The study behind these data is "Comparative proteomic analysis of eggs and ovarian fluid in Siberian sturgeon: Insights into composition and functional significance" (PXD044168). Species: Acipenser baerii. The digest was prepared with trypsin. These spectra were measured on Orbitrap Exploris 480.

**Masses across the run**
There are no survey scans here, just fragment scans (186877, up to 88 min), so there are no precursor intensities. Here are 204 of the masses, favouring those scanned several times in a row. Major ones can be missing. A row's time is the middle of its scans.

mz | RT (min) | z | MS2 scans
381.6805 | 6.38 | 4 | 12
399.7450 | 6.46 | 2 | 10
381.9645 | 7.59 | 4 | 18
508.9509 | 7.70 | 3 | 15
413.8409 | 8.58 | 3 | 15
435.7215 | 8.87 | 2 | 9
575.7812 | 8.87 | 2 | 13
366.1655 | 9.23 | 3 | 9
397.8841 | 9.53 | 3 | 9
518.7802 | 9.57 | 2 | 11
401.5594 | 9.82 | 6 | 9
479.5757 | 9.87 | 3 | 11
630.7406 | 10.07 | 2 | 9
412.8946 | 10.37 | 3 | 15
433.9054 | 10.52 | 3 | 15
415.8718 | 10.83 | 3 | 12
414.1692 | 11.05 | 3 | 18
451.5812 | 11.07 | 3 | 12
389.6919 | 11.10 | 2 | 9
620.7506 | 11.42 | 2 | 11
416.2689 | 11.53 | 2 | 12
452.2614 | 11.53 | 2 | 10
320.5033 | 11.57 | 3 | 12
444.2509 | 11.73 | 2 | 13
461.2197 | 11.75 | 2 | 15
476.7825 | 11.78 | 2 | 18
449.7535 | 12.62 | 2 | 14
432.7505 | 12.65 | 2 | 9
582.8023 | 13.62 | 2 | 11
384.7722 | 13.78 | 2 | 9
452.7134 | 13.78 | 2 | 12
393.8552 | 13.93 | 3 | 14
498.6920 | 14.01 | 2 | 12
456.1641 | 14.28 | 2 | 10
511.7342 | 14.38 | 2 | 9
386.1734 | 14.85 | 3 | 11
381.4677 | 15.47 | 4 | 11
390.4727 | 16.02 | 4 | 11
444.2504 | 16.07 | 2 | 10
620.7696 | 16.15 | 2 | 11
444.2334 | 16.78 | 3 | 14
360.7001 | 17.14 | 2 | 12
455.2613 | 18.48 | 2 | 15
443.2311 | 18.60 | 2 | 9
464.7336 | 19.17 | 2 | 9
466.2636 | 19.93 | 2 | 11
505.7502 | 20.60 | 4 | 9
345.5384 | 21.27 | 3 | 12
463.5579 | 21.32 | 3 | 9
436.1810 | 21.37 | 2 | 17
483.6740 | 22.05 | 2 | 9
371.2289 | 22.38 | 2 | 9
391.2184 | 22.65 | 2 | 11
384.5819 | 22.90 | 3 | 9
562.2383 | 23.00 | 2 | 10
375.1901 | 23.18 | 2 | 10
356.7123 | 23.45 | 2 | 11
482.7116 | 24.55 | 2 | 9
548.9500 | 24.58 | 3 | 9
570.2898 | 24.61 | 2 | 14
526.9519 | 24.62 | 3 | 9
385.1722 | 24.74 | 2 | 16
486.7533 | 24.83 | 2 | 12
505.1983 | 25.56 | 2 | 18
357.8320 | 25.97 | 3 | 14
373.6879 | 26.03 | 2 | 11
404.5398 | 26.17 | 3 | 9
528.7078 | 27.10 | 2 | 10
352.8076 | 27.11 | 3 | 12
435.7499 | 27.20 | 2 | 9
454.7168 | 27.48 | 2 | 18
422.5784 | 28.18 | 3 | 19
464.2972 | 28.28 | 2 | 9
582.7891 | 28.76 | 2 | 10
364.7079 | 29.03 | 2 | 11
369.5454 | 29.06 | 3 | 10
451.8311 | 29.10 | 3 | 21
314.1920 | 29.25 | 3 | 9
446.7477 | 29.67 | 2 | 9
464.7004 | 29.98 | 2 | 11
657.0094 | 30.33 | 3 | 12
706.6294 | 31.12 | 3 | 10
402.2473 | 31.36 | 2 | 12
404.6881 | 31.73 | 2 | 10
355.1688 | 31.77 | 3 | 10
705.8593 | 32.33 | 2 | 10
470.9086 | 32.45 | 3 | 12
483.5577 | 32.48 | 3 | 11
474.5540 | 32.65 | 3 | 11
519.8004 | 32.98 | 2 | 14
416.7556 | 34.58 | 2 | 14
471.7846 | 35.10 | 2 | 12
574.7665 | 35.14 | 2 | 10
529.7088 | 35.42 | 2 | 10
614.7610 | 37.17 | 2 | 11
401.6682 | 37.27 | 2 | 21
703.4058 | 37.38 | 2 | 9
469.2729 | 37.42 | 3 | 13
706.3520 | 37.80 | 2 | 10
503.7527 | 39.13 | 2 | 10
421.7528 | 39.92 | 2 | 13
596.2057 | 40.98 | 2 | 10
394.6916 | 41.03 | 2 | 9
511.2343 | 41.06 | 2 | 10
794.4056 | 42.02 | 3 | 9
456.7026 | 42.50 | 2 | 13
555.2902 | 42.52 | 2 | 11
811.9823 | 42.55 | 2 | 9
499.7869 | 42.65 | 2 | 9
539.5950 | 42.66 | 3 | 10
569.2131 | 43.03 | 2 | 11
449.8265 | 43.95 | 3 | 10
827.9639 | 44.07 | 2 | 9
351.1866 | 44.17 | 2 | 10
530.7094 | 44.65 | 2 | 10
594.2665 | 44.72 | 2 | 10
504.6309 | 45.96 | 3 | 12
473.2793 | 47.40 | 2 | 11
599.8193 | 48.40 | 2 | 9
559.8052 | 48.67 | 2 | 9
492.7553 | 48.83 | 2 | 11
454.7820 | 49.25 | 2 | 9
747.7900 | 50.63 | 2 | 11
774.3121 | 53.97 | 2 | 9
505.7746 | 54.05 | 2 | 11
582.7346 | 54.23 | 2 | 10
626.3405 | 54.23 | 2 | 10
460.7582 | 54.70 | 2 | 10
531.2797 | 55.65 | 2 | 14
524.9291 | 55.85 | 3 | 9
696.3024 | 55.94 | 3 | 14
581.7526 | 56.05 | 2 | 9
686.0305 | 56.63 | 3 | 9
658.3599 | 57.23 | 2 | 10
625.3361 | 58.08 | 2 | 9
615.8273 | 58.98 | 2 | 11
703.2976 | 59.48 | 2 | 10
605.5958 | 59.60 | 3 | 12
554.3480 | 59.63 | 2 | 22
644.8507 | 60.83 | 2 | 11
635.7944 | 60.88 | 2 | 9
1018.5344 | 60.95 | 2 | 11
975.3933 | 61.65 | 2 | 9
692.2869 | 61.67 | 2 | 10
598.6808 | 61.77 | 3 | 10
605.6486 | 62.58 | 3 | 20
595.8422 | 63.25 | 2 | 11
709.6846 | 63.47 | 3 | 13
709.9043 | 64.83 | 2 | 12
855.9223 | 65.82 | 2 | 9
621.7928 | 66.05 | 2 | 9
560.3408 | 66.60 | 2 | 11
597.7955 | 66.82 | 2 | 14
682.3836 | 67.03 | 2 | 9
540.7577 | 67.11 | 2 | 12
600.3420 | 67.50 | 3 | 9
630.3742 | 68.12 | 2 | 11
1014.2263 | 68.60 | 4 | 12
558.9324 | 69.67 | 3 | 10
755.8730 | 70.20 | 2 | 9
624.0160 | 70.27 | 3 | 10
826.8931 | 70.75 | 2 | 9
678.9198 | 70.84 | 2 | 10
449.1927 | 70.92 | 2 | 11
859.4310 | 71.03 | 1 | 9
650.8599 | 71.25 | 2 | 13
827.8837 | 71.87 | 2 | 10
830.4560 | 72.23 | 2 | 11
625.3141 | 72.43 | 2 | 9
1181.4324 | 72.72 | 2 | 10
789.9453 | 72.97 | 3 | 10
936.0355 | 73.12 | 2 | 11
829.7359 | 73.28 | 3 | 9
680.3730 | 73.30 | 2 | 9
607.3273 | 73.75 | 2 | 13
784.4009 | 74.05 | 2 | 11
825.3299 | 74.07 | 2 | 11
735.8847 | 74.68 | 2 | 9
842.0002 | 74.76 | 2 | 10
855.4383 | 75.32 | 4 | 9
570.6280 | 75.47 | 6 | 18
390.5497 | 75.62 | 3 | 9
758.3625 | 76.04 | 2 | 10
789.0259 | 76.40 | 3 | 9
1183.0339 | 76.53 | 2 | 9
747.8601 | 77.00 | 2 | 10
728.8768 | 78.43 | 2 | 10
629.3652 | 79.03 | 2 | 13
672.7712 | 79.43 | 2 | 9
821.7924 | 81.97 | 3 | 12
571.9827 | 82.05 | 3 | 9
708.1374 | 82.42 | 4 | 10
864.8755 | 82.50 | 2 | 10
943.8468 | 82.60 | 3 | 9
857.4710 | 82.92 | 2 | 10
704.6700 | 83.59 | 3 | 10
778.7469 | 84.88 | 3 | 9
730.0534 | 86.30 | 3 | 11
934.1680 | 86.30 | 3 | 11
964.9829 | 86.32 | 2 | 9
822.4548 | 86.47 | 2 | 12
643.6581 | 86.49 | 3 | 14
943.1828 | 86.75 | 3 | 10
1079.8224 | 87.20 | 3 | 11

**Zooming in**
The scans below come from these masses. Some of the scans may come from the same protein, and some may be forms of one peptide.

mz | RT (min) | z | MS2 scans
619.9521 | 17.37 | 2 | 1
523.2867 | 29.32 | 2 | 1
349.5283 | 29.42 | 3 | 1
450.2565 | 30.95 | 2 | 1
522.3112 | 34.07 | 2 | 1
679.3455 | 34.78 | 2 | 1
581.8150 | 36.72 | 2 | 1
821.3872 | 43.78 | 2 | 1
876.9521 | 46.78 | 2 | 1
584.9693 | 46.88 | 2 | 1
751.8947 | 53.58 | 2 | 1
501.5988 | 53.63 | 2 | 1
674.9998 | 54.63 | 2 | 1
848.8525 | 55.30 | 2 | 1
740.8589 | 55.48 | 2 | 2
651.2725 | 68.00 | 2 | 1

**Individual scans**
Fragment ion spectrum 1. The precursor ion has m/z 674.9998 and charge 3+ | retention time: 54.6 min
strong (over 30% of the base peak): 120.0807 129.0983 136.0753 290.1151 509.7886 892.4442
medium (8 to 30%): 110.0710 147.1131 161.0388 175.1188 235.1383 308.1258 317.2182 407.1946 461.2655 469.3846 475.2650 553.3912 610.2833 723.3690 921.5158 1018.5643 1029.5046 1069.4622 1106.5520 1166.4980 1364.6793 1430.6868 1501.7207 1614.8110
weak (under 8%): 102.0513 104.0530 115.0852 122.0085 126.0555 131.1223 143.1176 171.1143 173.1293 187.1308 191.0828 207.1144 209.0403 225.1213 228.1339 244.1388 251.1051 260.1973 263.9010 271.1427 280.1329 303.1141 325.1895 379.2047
Ions assigned:
m/z 104.0530: immonium M
m/z 110.0710: immonium H
m/z 120.0807: immonium F
m/z 136.0753: immonium Y
m/z 143.1176: GI-CO internal
m/z 147.1131: y1
m/z 171.1143: GI internal
m/z 251.1051: SY internal
m/z 260.1973: y2
m/z 280.1329: a3
m/z 290.1151: b3-H2O
m/z 303.1141: GMN internal
m/z 308.1258: b3
m/z 317.2182: y3
m/z 407.1946: b4
m/z 892.4442: y8
m/z 1029.5046: y9
m/z 1430.6868: y13
m/z 1501.7207: y14
m/z 1614.8110: y15
Best hit: GSYVLAGMNVHPSEFDGIK via the M+2 peak
Match confidence: 0.99
Lower-ranked matches: nothing close
Source protein: Protein disulfide-isomerase A5 (PDIA5, A0AAD8D915, Acipenser oxyrinchus)

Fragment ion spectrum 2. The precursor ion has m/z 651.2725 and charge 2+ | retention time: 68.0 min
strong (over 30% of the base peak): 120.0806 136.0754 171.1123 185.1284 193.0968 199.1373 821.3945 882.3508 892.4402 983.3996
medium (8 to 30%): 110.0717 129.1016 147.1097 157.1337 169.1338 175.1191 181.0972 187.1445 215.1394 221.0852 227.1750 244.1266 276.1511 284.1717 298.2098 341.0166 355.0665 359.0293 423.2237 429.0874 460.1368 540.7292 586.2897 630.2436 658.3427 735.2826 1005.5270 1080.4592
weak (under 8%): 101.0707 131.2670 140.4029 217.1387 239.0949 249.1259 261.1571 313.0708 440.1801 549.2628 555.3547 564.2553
Ions assigned:
m/z 120.0806: immonium F
m/z 129.1016: y1-H2O
m/z 136.0754: immonium Y
m/z 193.0968: a2
m/z 423.2237: y3
m/z 440.1801: YFE internal
m/z 460.1368: FC[Methylthio]Y internal
m/z 540.7292: y8^2
m/z 586.2897: y4
m/z 735.2826: y5
m/z 882.3508: y6
m/z 983.3996: y7
m/z 1080.4592: y8
Best hit: GYPTFC[Methylthio]YFEK via the M+1 peak
Match confidence: 0.99
Lower-ranked matches: nothing close
Source protein: Protein disulfide-isomerase A5 (PDIA5, A0AAD8D915, Acipenser oxyrinchus)

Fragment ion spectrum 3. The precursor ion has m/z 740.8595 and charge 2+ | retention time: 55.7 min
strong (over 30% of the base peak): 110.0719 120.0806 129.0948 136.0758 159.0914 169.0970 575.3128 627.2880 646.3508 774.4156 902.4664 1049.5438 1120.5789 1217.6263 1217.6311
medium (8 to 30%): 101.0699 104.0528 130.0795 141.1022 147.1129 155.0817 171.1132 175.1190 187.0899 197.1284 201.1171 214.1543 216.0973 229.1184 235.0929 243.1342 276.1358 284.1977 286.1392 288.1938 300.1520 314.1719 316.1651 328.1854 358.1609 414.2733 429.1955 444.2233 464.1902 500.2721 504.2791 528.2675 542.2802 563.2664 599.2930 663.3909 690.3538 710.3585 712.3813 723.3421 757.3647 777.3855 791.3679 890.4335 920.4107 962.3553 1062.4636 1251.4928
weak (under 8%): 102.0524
Ions assigned:
m/z 101.0699: immonium Q
m/z 104.0528: immonium M
m/z 120.0806: immonium F
m/z 175.1190: y1
m/z 235.0929: a2
m/z 316.1651: PAF internal
m/z 444.2233: PAFQ internal
m/z 504.2791: y4
m/z 575.3128: y5
m/z 646.3508: y6
m/z 774.4156: y7
m/z 902.4664: y8
m/z 1049.5438: y9
m/z 1120.5789: y10
m/z 1217.6263: y11
Best hit: MMPAFQQAASELR via the M+1 peak
Match confidence: 0.99
Lower-ranked matches: nothing close
Source protein: Protein disulfide-isomerase A5 (PDIA5, A0AAD8D915, Acipenser oxyrinchus)

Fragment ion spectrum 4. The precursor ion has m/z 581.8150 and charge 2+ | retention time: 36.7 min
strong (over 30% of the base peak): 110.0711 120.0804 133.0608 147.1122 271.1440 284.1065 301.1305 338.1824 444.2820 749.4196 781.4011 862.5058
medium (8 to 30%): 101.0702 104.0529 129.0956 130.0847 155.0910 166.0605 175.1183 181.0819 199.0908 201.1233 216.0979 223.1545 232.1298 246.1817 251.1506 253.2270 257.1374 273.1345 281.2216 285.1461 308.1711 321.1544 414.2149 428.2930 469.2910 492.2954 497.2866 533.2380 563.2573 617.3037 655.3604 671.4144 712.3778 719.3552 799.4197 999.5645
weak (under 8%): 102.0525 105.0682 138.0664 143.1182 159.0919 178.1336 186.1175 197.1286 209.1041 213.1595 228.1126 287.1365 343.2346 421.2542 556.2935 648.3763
Ions assigned:
m/z 110.0711: immonium H
m/z 120.0804: immonium F
m/z 130.0847: y1-NH3
m/z 147.1122: y1
m/z 246.1817: y2
m/z 273.1345: a2
m/z 301.1305: b2
m/z 414.2149: b3
m/z 444.2820: y4
m/z 648.3763: y6
m/z 719.3552: b6
m/z 749.4196: y7
m/z 862.5058: y8
m/z 999.5645: y9
Best hit: YHITGFPTVK
Match confidence: 0.99
Lower-ranked matches: nothing close
Source protein: a variant or close relative of Protein disulfide-isomerase A5 (PDIA5, A0AAD8D915, Acipenser oxyrinchus)

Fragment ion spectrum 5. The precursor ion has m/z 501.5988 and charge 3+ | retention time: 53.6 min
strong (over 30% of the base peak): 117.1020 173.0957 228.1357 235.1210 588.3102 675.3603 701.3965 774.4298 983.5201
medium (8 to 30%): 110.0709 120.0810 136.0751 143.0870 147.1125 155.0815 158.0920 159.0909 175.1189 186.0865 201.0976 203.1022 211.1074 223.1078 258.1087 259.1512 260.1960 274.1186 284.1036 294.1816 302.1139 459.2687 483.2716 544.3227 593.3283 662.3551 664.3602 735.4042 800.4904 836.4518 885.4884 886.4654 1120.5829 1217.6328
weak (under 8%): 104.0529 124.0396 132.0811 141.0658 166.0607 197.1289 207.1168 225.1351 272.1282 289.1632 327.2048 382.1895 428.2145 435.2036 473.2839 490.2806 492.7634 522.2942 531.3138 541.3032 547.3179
Ions assigned:
m/z 110.0709: immonium H
m/z 120.0810: immonium F
m/z 147.1125: y1
m/z 158.0920: a2
m/z 186.0865: b2
m/z 258.1087: AAD internal
m/z 294.1816: y2
m/z 382.1895: PHF internal
m/z 522.2942: y4
m/z 593.3283: y5
m/z 664.3602: y6
m/z 735.4042: y7
m/z 836.4518: y8
m/z 983.5201: y9
m/z 1120.5829: y10
m/z 1217.6328: y11
Best hit: NAVPHFTAAADLFK via the M+1 peak
Match confidence: 0.99
Lower-ranked matches: nothing close
Source protein: Protein disulfide-isomerase A5 (PDIA5, A0AAD8D915, Acipenser oxyrinchus)

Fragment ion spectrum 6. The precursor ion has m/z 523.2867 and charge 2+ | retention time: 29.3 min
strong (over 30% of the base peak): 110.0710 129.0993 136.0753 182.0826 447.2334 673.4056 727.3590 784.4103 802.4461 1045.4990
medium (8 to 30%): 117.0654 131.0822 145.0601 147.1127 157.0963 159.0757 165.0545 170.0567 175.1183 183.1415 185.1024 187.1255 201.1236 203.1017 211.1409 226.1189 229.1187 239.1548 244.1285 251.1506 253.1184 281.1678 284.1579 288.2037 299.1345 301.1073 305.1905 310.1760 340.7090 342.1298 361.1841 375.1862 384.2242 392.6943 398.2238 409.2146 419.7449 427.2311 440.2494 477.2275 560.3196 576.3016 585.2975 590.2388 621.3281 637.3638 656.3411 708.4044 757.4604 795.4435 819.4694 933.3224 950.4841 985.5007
Ions assigned:
m/z 110.0710: immonium H
m/z 117.0654: a2
m/z 136.0753: immonium Y
m/z 145.0601: b2
m/z 147.1127: y1
m/z 226.1189: b3-H2O
m/z 244.1285: b3
m/z 310.1760: y2
m/z 447.2334: y3
m/z 560.3196: y4
m/z 673.4056: y5
m/z 802.4461: y6
Best hit: SGVELLHYK
Match confidence: 0.99
Lower-ranked matches: nothing close
Source protein: Protein disulfide-isomerase A5 (PDIA5, A0AAD8D915, Acipenser oxyrinchus)

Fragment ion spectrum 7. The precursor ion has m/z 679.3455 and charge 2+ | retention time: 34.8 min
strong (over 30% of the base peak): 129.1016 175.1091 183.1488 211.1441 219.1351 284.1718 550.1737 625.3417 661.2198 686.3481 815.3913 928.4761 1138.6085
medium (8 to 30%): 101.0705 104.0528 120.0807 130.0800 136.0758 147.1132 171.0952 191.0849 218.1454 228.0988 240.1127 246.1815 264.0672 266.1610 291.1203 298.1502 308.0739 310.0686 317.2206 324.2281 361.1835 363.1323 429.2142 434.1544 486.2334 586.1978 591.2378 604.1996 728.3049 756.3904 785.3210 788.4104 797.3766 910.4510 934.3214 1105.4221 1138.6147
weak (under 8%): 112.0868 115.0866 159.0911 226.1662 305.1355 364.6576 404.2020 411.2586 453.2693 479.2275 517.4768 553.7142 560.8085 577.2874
Ions assigned:
m/z 104.0528: immonium M
m/z 129.1016: y1-H2O
m/z 147.1132: y1
m/z 191.0849: a2
m/z 266.1610: y2-H2O
m/z 284.1718: y2
m/z 324.2281: PLI internal
m/z 411.2586: SPLI internal
m/z 429.2142: b4
m/z 453.2693: PLIE internal
m/z 486.2334: y4
m/z 560.8085: y10-H2O^2
m/z 686.3481: y6
m/z 797.3766: y7-H2O
m/z 815.3913: y7
m/z 928.4761: y8
m/z 1138.6085: y10
Best hit: MSPLIETVSDHK via the M+1 peak
Match confidence: 0.99
Lower-ranked matches: nothing close
Source protein: Protein disulfide-isomerase A5 (PDIA5, A0AAD8D915, Acipenser oxyrinchus)

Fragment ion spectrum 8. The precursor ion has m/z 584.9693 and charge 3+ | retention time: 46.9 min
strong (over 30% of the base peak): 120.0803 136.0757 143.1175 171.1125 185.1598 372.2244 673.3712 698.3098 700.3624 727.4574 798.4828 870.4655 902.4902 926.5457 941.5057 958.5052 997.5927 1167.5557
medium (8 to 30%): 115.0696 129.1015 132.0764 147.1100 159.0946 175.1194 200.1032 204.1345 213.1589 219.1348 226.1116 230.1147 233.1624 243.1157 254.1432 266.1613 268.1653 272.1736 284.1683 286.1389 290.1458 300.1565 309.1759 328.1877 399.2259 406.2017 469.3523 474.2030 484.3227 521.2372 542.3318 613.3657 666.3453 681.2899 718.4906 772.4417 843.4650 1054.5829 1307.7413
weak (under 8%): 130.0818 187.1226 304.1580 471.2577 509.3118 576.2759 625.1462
Ions assigned:
m/z 129.1015: y1-H2O
m/z 147.1100: y1
m/z 266.1613: y2-H2O
m/z 284.1683: y2
m/z 471.2577: y9^2
m/z 681.2899: b7-NH3
m/z 698.3098: b7
m/z 700.3624: y6
m/z 870.4655: y8
m/z 941.5057: y9
m/z 1054.5829: y10
m/z 1167.5557: b12
m/z 1307.7413: y13
Best hit: NQDSPGVLAAVDSTIHK via the M+1 peak
Match confidence: 0.99
Lower-ranked matches: nothing close
Source protein: Protein disulfide-isomerase A5 (PDIA5, A0AAD8D915, Acipenser oxyrinchus)

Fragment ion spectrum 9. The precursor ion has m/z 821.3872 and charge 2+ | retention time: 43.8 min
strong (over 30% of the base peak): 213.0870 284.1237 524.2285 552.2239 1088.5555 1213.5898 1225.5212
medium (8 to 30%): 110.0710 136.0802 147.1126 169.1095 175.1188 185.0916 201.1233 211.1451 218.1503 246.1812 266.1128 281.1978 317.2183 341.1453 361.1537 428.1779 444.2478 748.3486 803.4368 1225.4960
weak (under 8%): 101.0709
Ions assigned:
m/z 147.1126: y1
m/z 185.0916: a2
m/z 201.1233: y2-NH3
m/z 213.0870: b2
m/z 218.1503: y2
m/z 266.1128: b3-H2O
m/z 284.1237: b3
m/z 341.1453: b4
m/z 428.1779: b5
m/z 444.2478: y4
Best hit: DPAGSPLWEENPEAK via the M+2 peak
Match confidence: 0.90
Lower-ranked matches: DPAGSPLWEEN[Deamidated]PEAK via the M+1 peak, 0.05
The extra dalton could be deamidation or an isotope peak.
Source protein: Protein disulfide-isomerase A5 (PDIA5, A0AAD8D915, Acipenser oxyrinchus)

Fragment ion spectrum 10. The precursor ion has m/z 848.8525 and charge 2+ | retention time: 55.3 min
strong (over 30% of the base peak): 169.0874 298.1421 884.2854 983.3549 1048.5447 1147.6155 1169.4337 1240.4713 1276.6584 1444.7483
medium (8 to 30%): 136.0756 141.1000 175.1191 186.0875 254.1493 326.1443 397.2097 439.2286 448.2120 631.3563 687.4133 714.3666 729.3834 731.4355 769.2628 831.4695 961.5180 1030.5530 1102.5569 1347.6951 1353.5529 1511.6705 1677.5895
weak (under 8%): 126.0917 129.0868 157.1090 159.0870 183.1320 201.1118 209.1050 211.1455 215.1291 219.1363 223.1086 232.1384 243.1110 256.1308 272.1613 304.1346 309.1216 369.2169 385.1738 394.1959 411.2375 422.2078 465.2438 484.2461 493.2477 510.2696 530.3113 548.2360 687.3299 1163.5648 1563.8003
Ions assigned:
m/z 157.1090: y1-H2O
m/z 175.1191: y1
m/z 186.0875: b2
m/z 232.1384: y2
m/z 243.1110: b3
m/z 254.1493: GTI-H2O internal
m/z 272.1613: GTI internal
m/z 326.1443: b4-H2O
m/z 439.2286: b5-H2O
m/z 448.2120: y4
m/z 510.2696: b6-H2O
m/z 769.2628: y7
m/z 884.2854: y8
m/z 983.3549: y9
m/z 1169.4337: y10
m/z 1240.4713: y11
m/z 1353.5529: y12
Best hit: GQGTIAWVDC[Methylthio]GDSEGR
Match confidence: 0.99
Lower-ranked matches: nothing close
Source protein: Protein disulfide-isomerase A5 (PDIA5, A0AAD8D915, Acipenser oxyrinchus)

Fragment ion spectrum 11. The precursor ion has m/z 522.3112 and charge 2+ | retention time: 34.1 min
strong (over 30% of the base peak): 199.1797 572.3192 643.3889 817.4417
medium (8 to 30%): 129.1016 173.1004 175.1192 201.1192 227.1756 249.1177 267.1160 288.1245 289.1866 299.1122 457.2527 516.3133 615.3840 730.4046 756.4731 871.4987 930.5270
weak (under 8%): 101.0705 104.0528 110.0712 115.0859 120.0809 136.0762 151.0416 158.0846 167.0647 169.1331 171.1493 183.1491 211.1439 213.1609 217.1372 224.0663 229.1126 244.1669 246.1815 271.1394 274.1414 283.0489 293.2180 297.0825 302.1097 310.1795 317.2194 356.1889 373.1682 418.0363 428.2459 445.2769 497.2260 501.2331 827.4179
Ions assigned:
m/z 101.0705: immonium Q
m/z 129.1016: y1-H2O
m/z 199.1797: a2
m/z 227.1756: b2
m/z 246.1815: y2
m/z 271.1394: AQA internal
m/z 317.2194: y3
m/z 428.2459: y4-NH3
m/z 445.2769: y4
m/z 457.2527: y9-NH3^2
m/z 516.3133: y5
m/z 615.3840: y6
m/z 730.4046: y7
m/z 817.4417: y8
m/z 930.5270: y9
Best hit: LLSDVAQAVK
Match confidence: 0.90
Lower-ranked matches: nothing close
Source protein: Protein disulfide-isomerase A5 (PDIA5, A0AAD8D915, Acipenser oxyrinchus)

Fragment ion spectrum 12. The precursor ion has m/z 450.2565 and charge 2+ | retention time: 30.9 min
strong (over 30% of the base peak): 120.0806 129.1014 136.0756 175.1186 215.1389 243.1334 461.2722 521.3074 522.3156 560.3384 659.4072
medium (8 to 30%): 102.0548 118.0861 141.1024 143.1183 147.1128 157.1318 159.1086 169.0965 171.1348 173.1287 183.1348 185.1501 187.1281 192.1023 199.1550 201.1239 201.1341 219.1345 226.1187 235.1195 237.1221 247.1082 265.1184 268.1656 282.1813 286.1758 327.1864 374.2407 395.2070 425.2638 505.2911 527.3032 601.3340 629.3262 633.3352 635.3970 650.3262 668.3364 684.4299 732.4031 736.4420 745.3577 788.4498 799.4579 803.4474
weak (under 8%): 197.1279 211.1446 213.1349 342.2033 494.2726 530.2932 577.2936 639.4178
Ions assigned:
m/z 136.0756: immonium Y
m/z 175.1186: y1
m/z 237.1221: a2
m/z 247.1082: b2-H2O
m/z 265.1184: b2
m/z 425.2638: y3
m/z 505.2911: y4-NH3
m/z 522.3156: y4
m/z 635.3970: y5
m/z 736.4420: y6
Best hit: YTLPHLR
Match confidence: 0.99
Lower-ranked matches: nothing close
Source protein: Protein disulfide-isomerase A5 (PDIA5, A0AAD8D915, Acipenser oxyrinchus)

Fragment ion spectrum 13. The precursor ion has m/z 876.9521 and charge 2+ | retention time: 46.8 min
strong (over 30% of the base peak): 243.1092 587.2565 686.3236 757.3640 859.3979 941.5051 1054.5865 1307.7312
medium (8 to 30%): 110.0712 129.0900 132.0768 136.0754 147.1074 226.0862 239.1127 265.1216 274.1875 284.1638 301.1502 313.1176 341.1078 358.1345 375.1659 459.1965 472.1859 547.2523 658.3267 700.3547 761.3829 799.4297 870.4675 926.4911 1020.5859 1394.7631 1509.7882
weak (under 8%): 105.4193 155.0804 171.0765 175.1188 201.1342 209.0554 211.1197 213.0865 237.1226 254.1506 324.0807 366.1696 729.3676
Ions assigned:
m/z 110.0712: immonium H
m/z 155.0804: PG internal
m/z 243.1092: b2
m/z 254.1506: PGV internal
m/z 341.1078: b3-NH3
m/z 358.1345: b3
m/z 700.3547: y6
m/z 799.4297: y7
m/z 870.4675: y8
m/z 941.5051: y9
m/z 1054.5865: y10
m/z 1307.7312: y13
m/z 1394.7631: y14
m/z 1509.7882: y15
Best hit: NQDSPGVLAAVDSTIHK via the M+1 peak
Match confidence: 0.99
Lower-ranked matches: nothing close
Source protein: Protein disulfide-isomerase A5 (PDIA5, A0AAD8D915, Acipenser oxyrinchus)

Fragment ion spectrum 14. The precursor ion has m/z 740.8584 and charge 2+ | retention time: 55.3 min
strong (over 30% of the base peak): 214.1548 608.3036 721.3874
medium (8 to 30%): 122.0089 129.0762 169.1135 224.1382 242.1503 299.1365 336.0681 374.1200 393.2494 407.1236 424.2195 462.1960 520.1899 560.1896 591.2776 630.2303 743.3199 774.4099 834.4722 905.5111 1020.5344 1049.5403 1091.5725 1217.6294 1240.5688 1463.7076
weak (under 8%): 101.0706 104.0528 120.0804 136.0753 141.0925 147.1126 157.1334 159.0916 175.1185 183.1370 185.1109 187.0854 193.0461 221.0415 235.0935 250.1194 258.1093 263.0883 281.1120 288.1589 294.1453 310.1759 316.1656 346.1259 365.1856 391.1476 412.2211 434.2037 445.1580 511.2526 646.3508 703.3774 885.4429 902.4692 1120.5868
Ions assigned:
m/z 101.0706: immonium Q
m/z 104.0528: immonium M
m/z 120.0804: immonium F
m/z 175.1185: y1
m/z 235.0935: a2
m/z 263.0883: b2
m/z 646.3508: y6
m/z 774.4099: y7
m/z 885.4429: y8-NH3
m/z 902.4692: y8
m/z 1049.5403: y9
m/z 1120.5868: y10
m/z 1217.6294: y11
Best hit: MMPAFQQAASELR via the M+1 peak
Match confidence: 0.90
Lower-ranked matches: nothing close
Source protein: Protein disulfide-isomerase A5 (PDIA5, A0AAD8D915, Acipenser oxyrinchus)

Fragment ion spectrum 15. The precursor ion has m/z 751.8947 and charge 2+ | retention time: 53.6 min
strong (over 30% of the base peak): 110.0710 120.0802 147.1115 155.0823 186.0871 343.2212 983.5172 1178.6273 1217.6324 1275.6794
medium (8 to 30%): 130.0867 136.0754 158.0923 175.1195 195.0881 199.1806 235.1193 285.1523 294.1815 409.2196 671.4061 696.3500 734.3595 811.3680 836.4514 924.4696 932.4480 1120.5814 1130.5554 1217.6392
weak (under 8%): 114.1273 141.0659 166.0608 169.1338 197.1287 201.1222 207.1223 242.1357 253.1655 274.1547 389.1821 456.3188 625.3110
Ions assigned:
m/z 110.0710: immonium H
m/z 120.0802: immonium F
m/z 130.0867: y1-NH3
m/z 147.1115: y1
m/z 158.0923: a2
m/z 169.1338: VP-CO internal
m/z 186.0871: b2
m/z 197.1287: VP internal
m/z 207.1223: PH-CO internal
m/z 235.1193: PH internal
m/z 285.1523: b3
m/z 294.1815: y2
m/z 625.3110: PHFTAA internal
m/z 836.4514: y8
m/z 983.5172: y9
m/z 1120.5814: y10
m/z 1217.6324: y11
Best hit: NAVPHFTAAADLFK via the M+1 peak
Match confidence: 0.99
Lower-ranked matches: nothing close
Source protein: Protein disulfide-isomerase A5 (PDIA5, A0AAD8D915, Acipenser oxyrinchus)

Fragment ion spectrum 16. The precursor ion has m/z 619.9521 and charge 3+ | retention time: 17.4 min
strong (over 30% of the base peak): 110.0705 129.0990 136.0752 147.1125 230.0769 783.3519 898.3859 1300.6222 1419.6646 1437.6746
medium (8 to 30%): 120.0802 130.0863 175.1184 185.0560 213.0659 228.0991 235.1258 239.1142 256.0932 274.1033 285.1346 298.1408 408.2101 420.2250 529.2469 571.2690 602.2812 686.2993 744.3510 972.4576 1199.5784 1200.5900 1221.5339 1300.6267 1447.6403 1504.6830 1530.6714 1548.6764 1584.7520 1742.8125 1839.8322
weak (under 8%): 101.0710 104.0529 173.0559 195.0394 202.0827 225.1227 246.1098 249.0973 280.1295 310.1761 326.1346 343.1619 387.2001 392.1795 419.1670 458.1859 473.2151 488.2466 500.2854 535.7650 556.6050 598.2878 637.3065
Ions assigned:
m/z 110.0705: immonium H
m/z 120.0802: immonium F
m/z 130.0863: y1-NH3
m/z 136.0752: immonium Y
m/z 147.1125: y1
m/z 173.0559: b2
m/z 239.1142: HT internal
m/z 246.1098: a3
m/z 256.0932: b3-H2O
m/z 274.1033: b3
m/z 285.1346: FH internal
m/z 310.1761: y2
m/z 535.7650: y8^2
m/z 637.3065: y5
m/z 1199.5784: y9
m/z 1200.5900: y9 isotope
m/z 1221.5339: b10
m/z 1300.6222: y10
m/z 1419.6646: y11-H2O
m/z 1437.6746: y11
m/z 1447.6403: b12
m/z 1530.6714: b13-H2O
m/z 1548.6764: b13
m/z 1584.7520: y12
m/z 1742.8125: y14
Best hit: DGTFHTEYNRPETYK
Match confidence: 0.99
Lower-ranked matches: nothing close
Source protein: Protein disulfide-isomerase A5 (PDIA5, A0AAD8D915, Acipenser oxyrinchus)

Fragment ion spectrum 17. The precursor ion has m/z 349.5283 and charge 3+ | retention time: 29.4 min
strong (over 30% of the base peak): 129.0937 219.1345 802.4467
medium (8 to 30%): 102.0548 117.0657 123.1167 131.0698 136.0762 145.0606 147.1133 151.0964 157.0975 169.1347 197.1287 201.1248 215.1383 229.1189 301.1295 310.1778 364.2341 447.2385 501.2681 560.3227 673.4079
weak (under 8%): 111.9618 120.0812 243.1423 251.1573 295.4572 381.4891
Ions assigned:
m/z 102.0548: immonium E
m/z 117.0657: a2
m/z 136.0762: immonium Y
m/z 145.0606: b2
m/z 147.1133: y1
m/z 310.1778: y2
m/z 364.2341: LLH internal
m/z 447.2385: y3
m/z 560.3227: y4
m/z 673.4079: y5
m/z 802.4467: y6
Best hit: SGVELLHYK via the M+1 peak
Match confidence: 0.99
Lower-ranked matches: nothing close
Source protein: Protein disulfide-isomerase A5 (PDIA5, A0AAD8D915, Acipenser oxyrinchus)

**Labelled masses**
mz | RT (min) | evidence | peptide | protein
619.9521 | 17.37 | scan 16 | DGTFHTEYNRPETYK | PDIA5
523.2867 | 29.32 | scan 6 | SGVELLHYK | PDIA5
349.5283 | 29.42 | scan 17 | SGVELLHYK via the M+1 peak | PDIA5
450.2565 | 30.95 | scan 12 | YTLPHLR | PDIA5
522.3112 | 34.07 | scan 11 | LLSDVAQAVK | PDIA5
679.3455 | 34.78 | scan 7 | MSPLIETVSDHK via the M+1 peak | PDIA5
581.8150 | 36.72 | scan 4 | YHITGFPTVK | a variant or close relative of PDIA5
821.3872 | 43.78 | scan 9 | DPAGSPLWEENPEAK via the M+2 peak | PDIA5
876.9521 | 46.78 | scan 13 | NQDSPGVLAAVDSTIHK via the M+1 peak | PDIA5
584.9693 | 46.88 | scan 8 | NQDSPGVLAAVDSTIHK via the M+1 peak | PDIA5
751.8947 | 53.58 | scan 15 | NAVPHFTAAADLFK via the M+1 peak | PDIA5
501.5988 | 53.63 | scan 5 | NAVPHFTAAADLFK via the M+1 peak | PDIA5
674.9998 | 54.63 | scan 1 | GSYVLAGMNVHPSEFDGIK via the M+2 peak | PDIA5
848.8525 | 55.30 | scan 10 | GQGTIAWVDC[Methylthio]GDSEGR | PDIA5
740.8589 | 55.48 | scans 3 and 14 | MMPAFQQAASELR via the M+1 peak | PDIA5
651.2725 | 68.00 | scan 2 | GYPTFC[Methylthio]YFEK via the M+1 peak | PDIA5

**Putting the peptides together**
- Scans 1, 2, 3, 4, 5, 6, 7, 8, 9, 10, 11, 12, 13, 14, 15, 16 and 17: 13 peptides of Protein disulfide-isomerase A5 (PDIA5, A0AAD8D915, Acipenser oxyrinchus) or of its close relatives.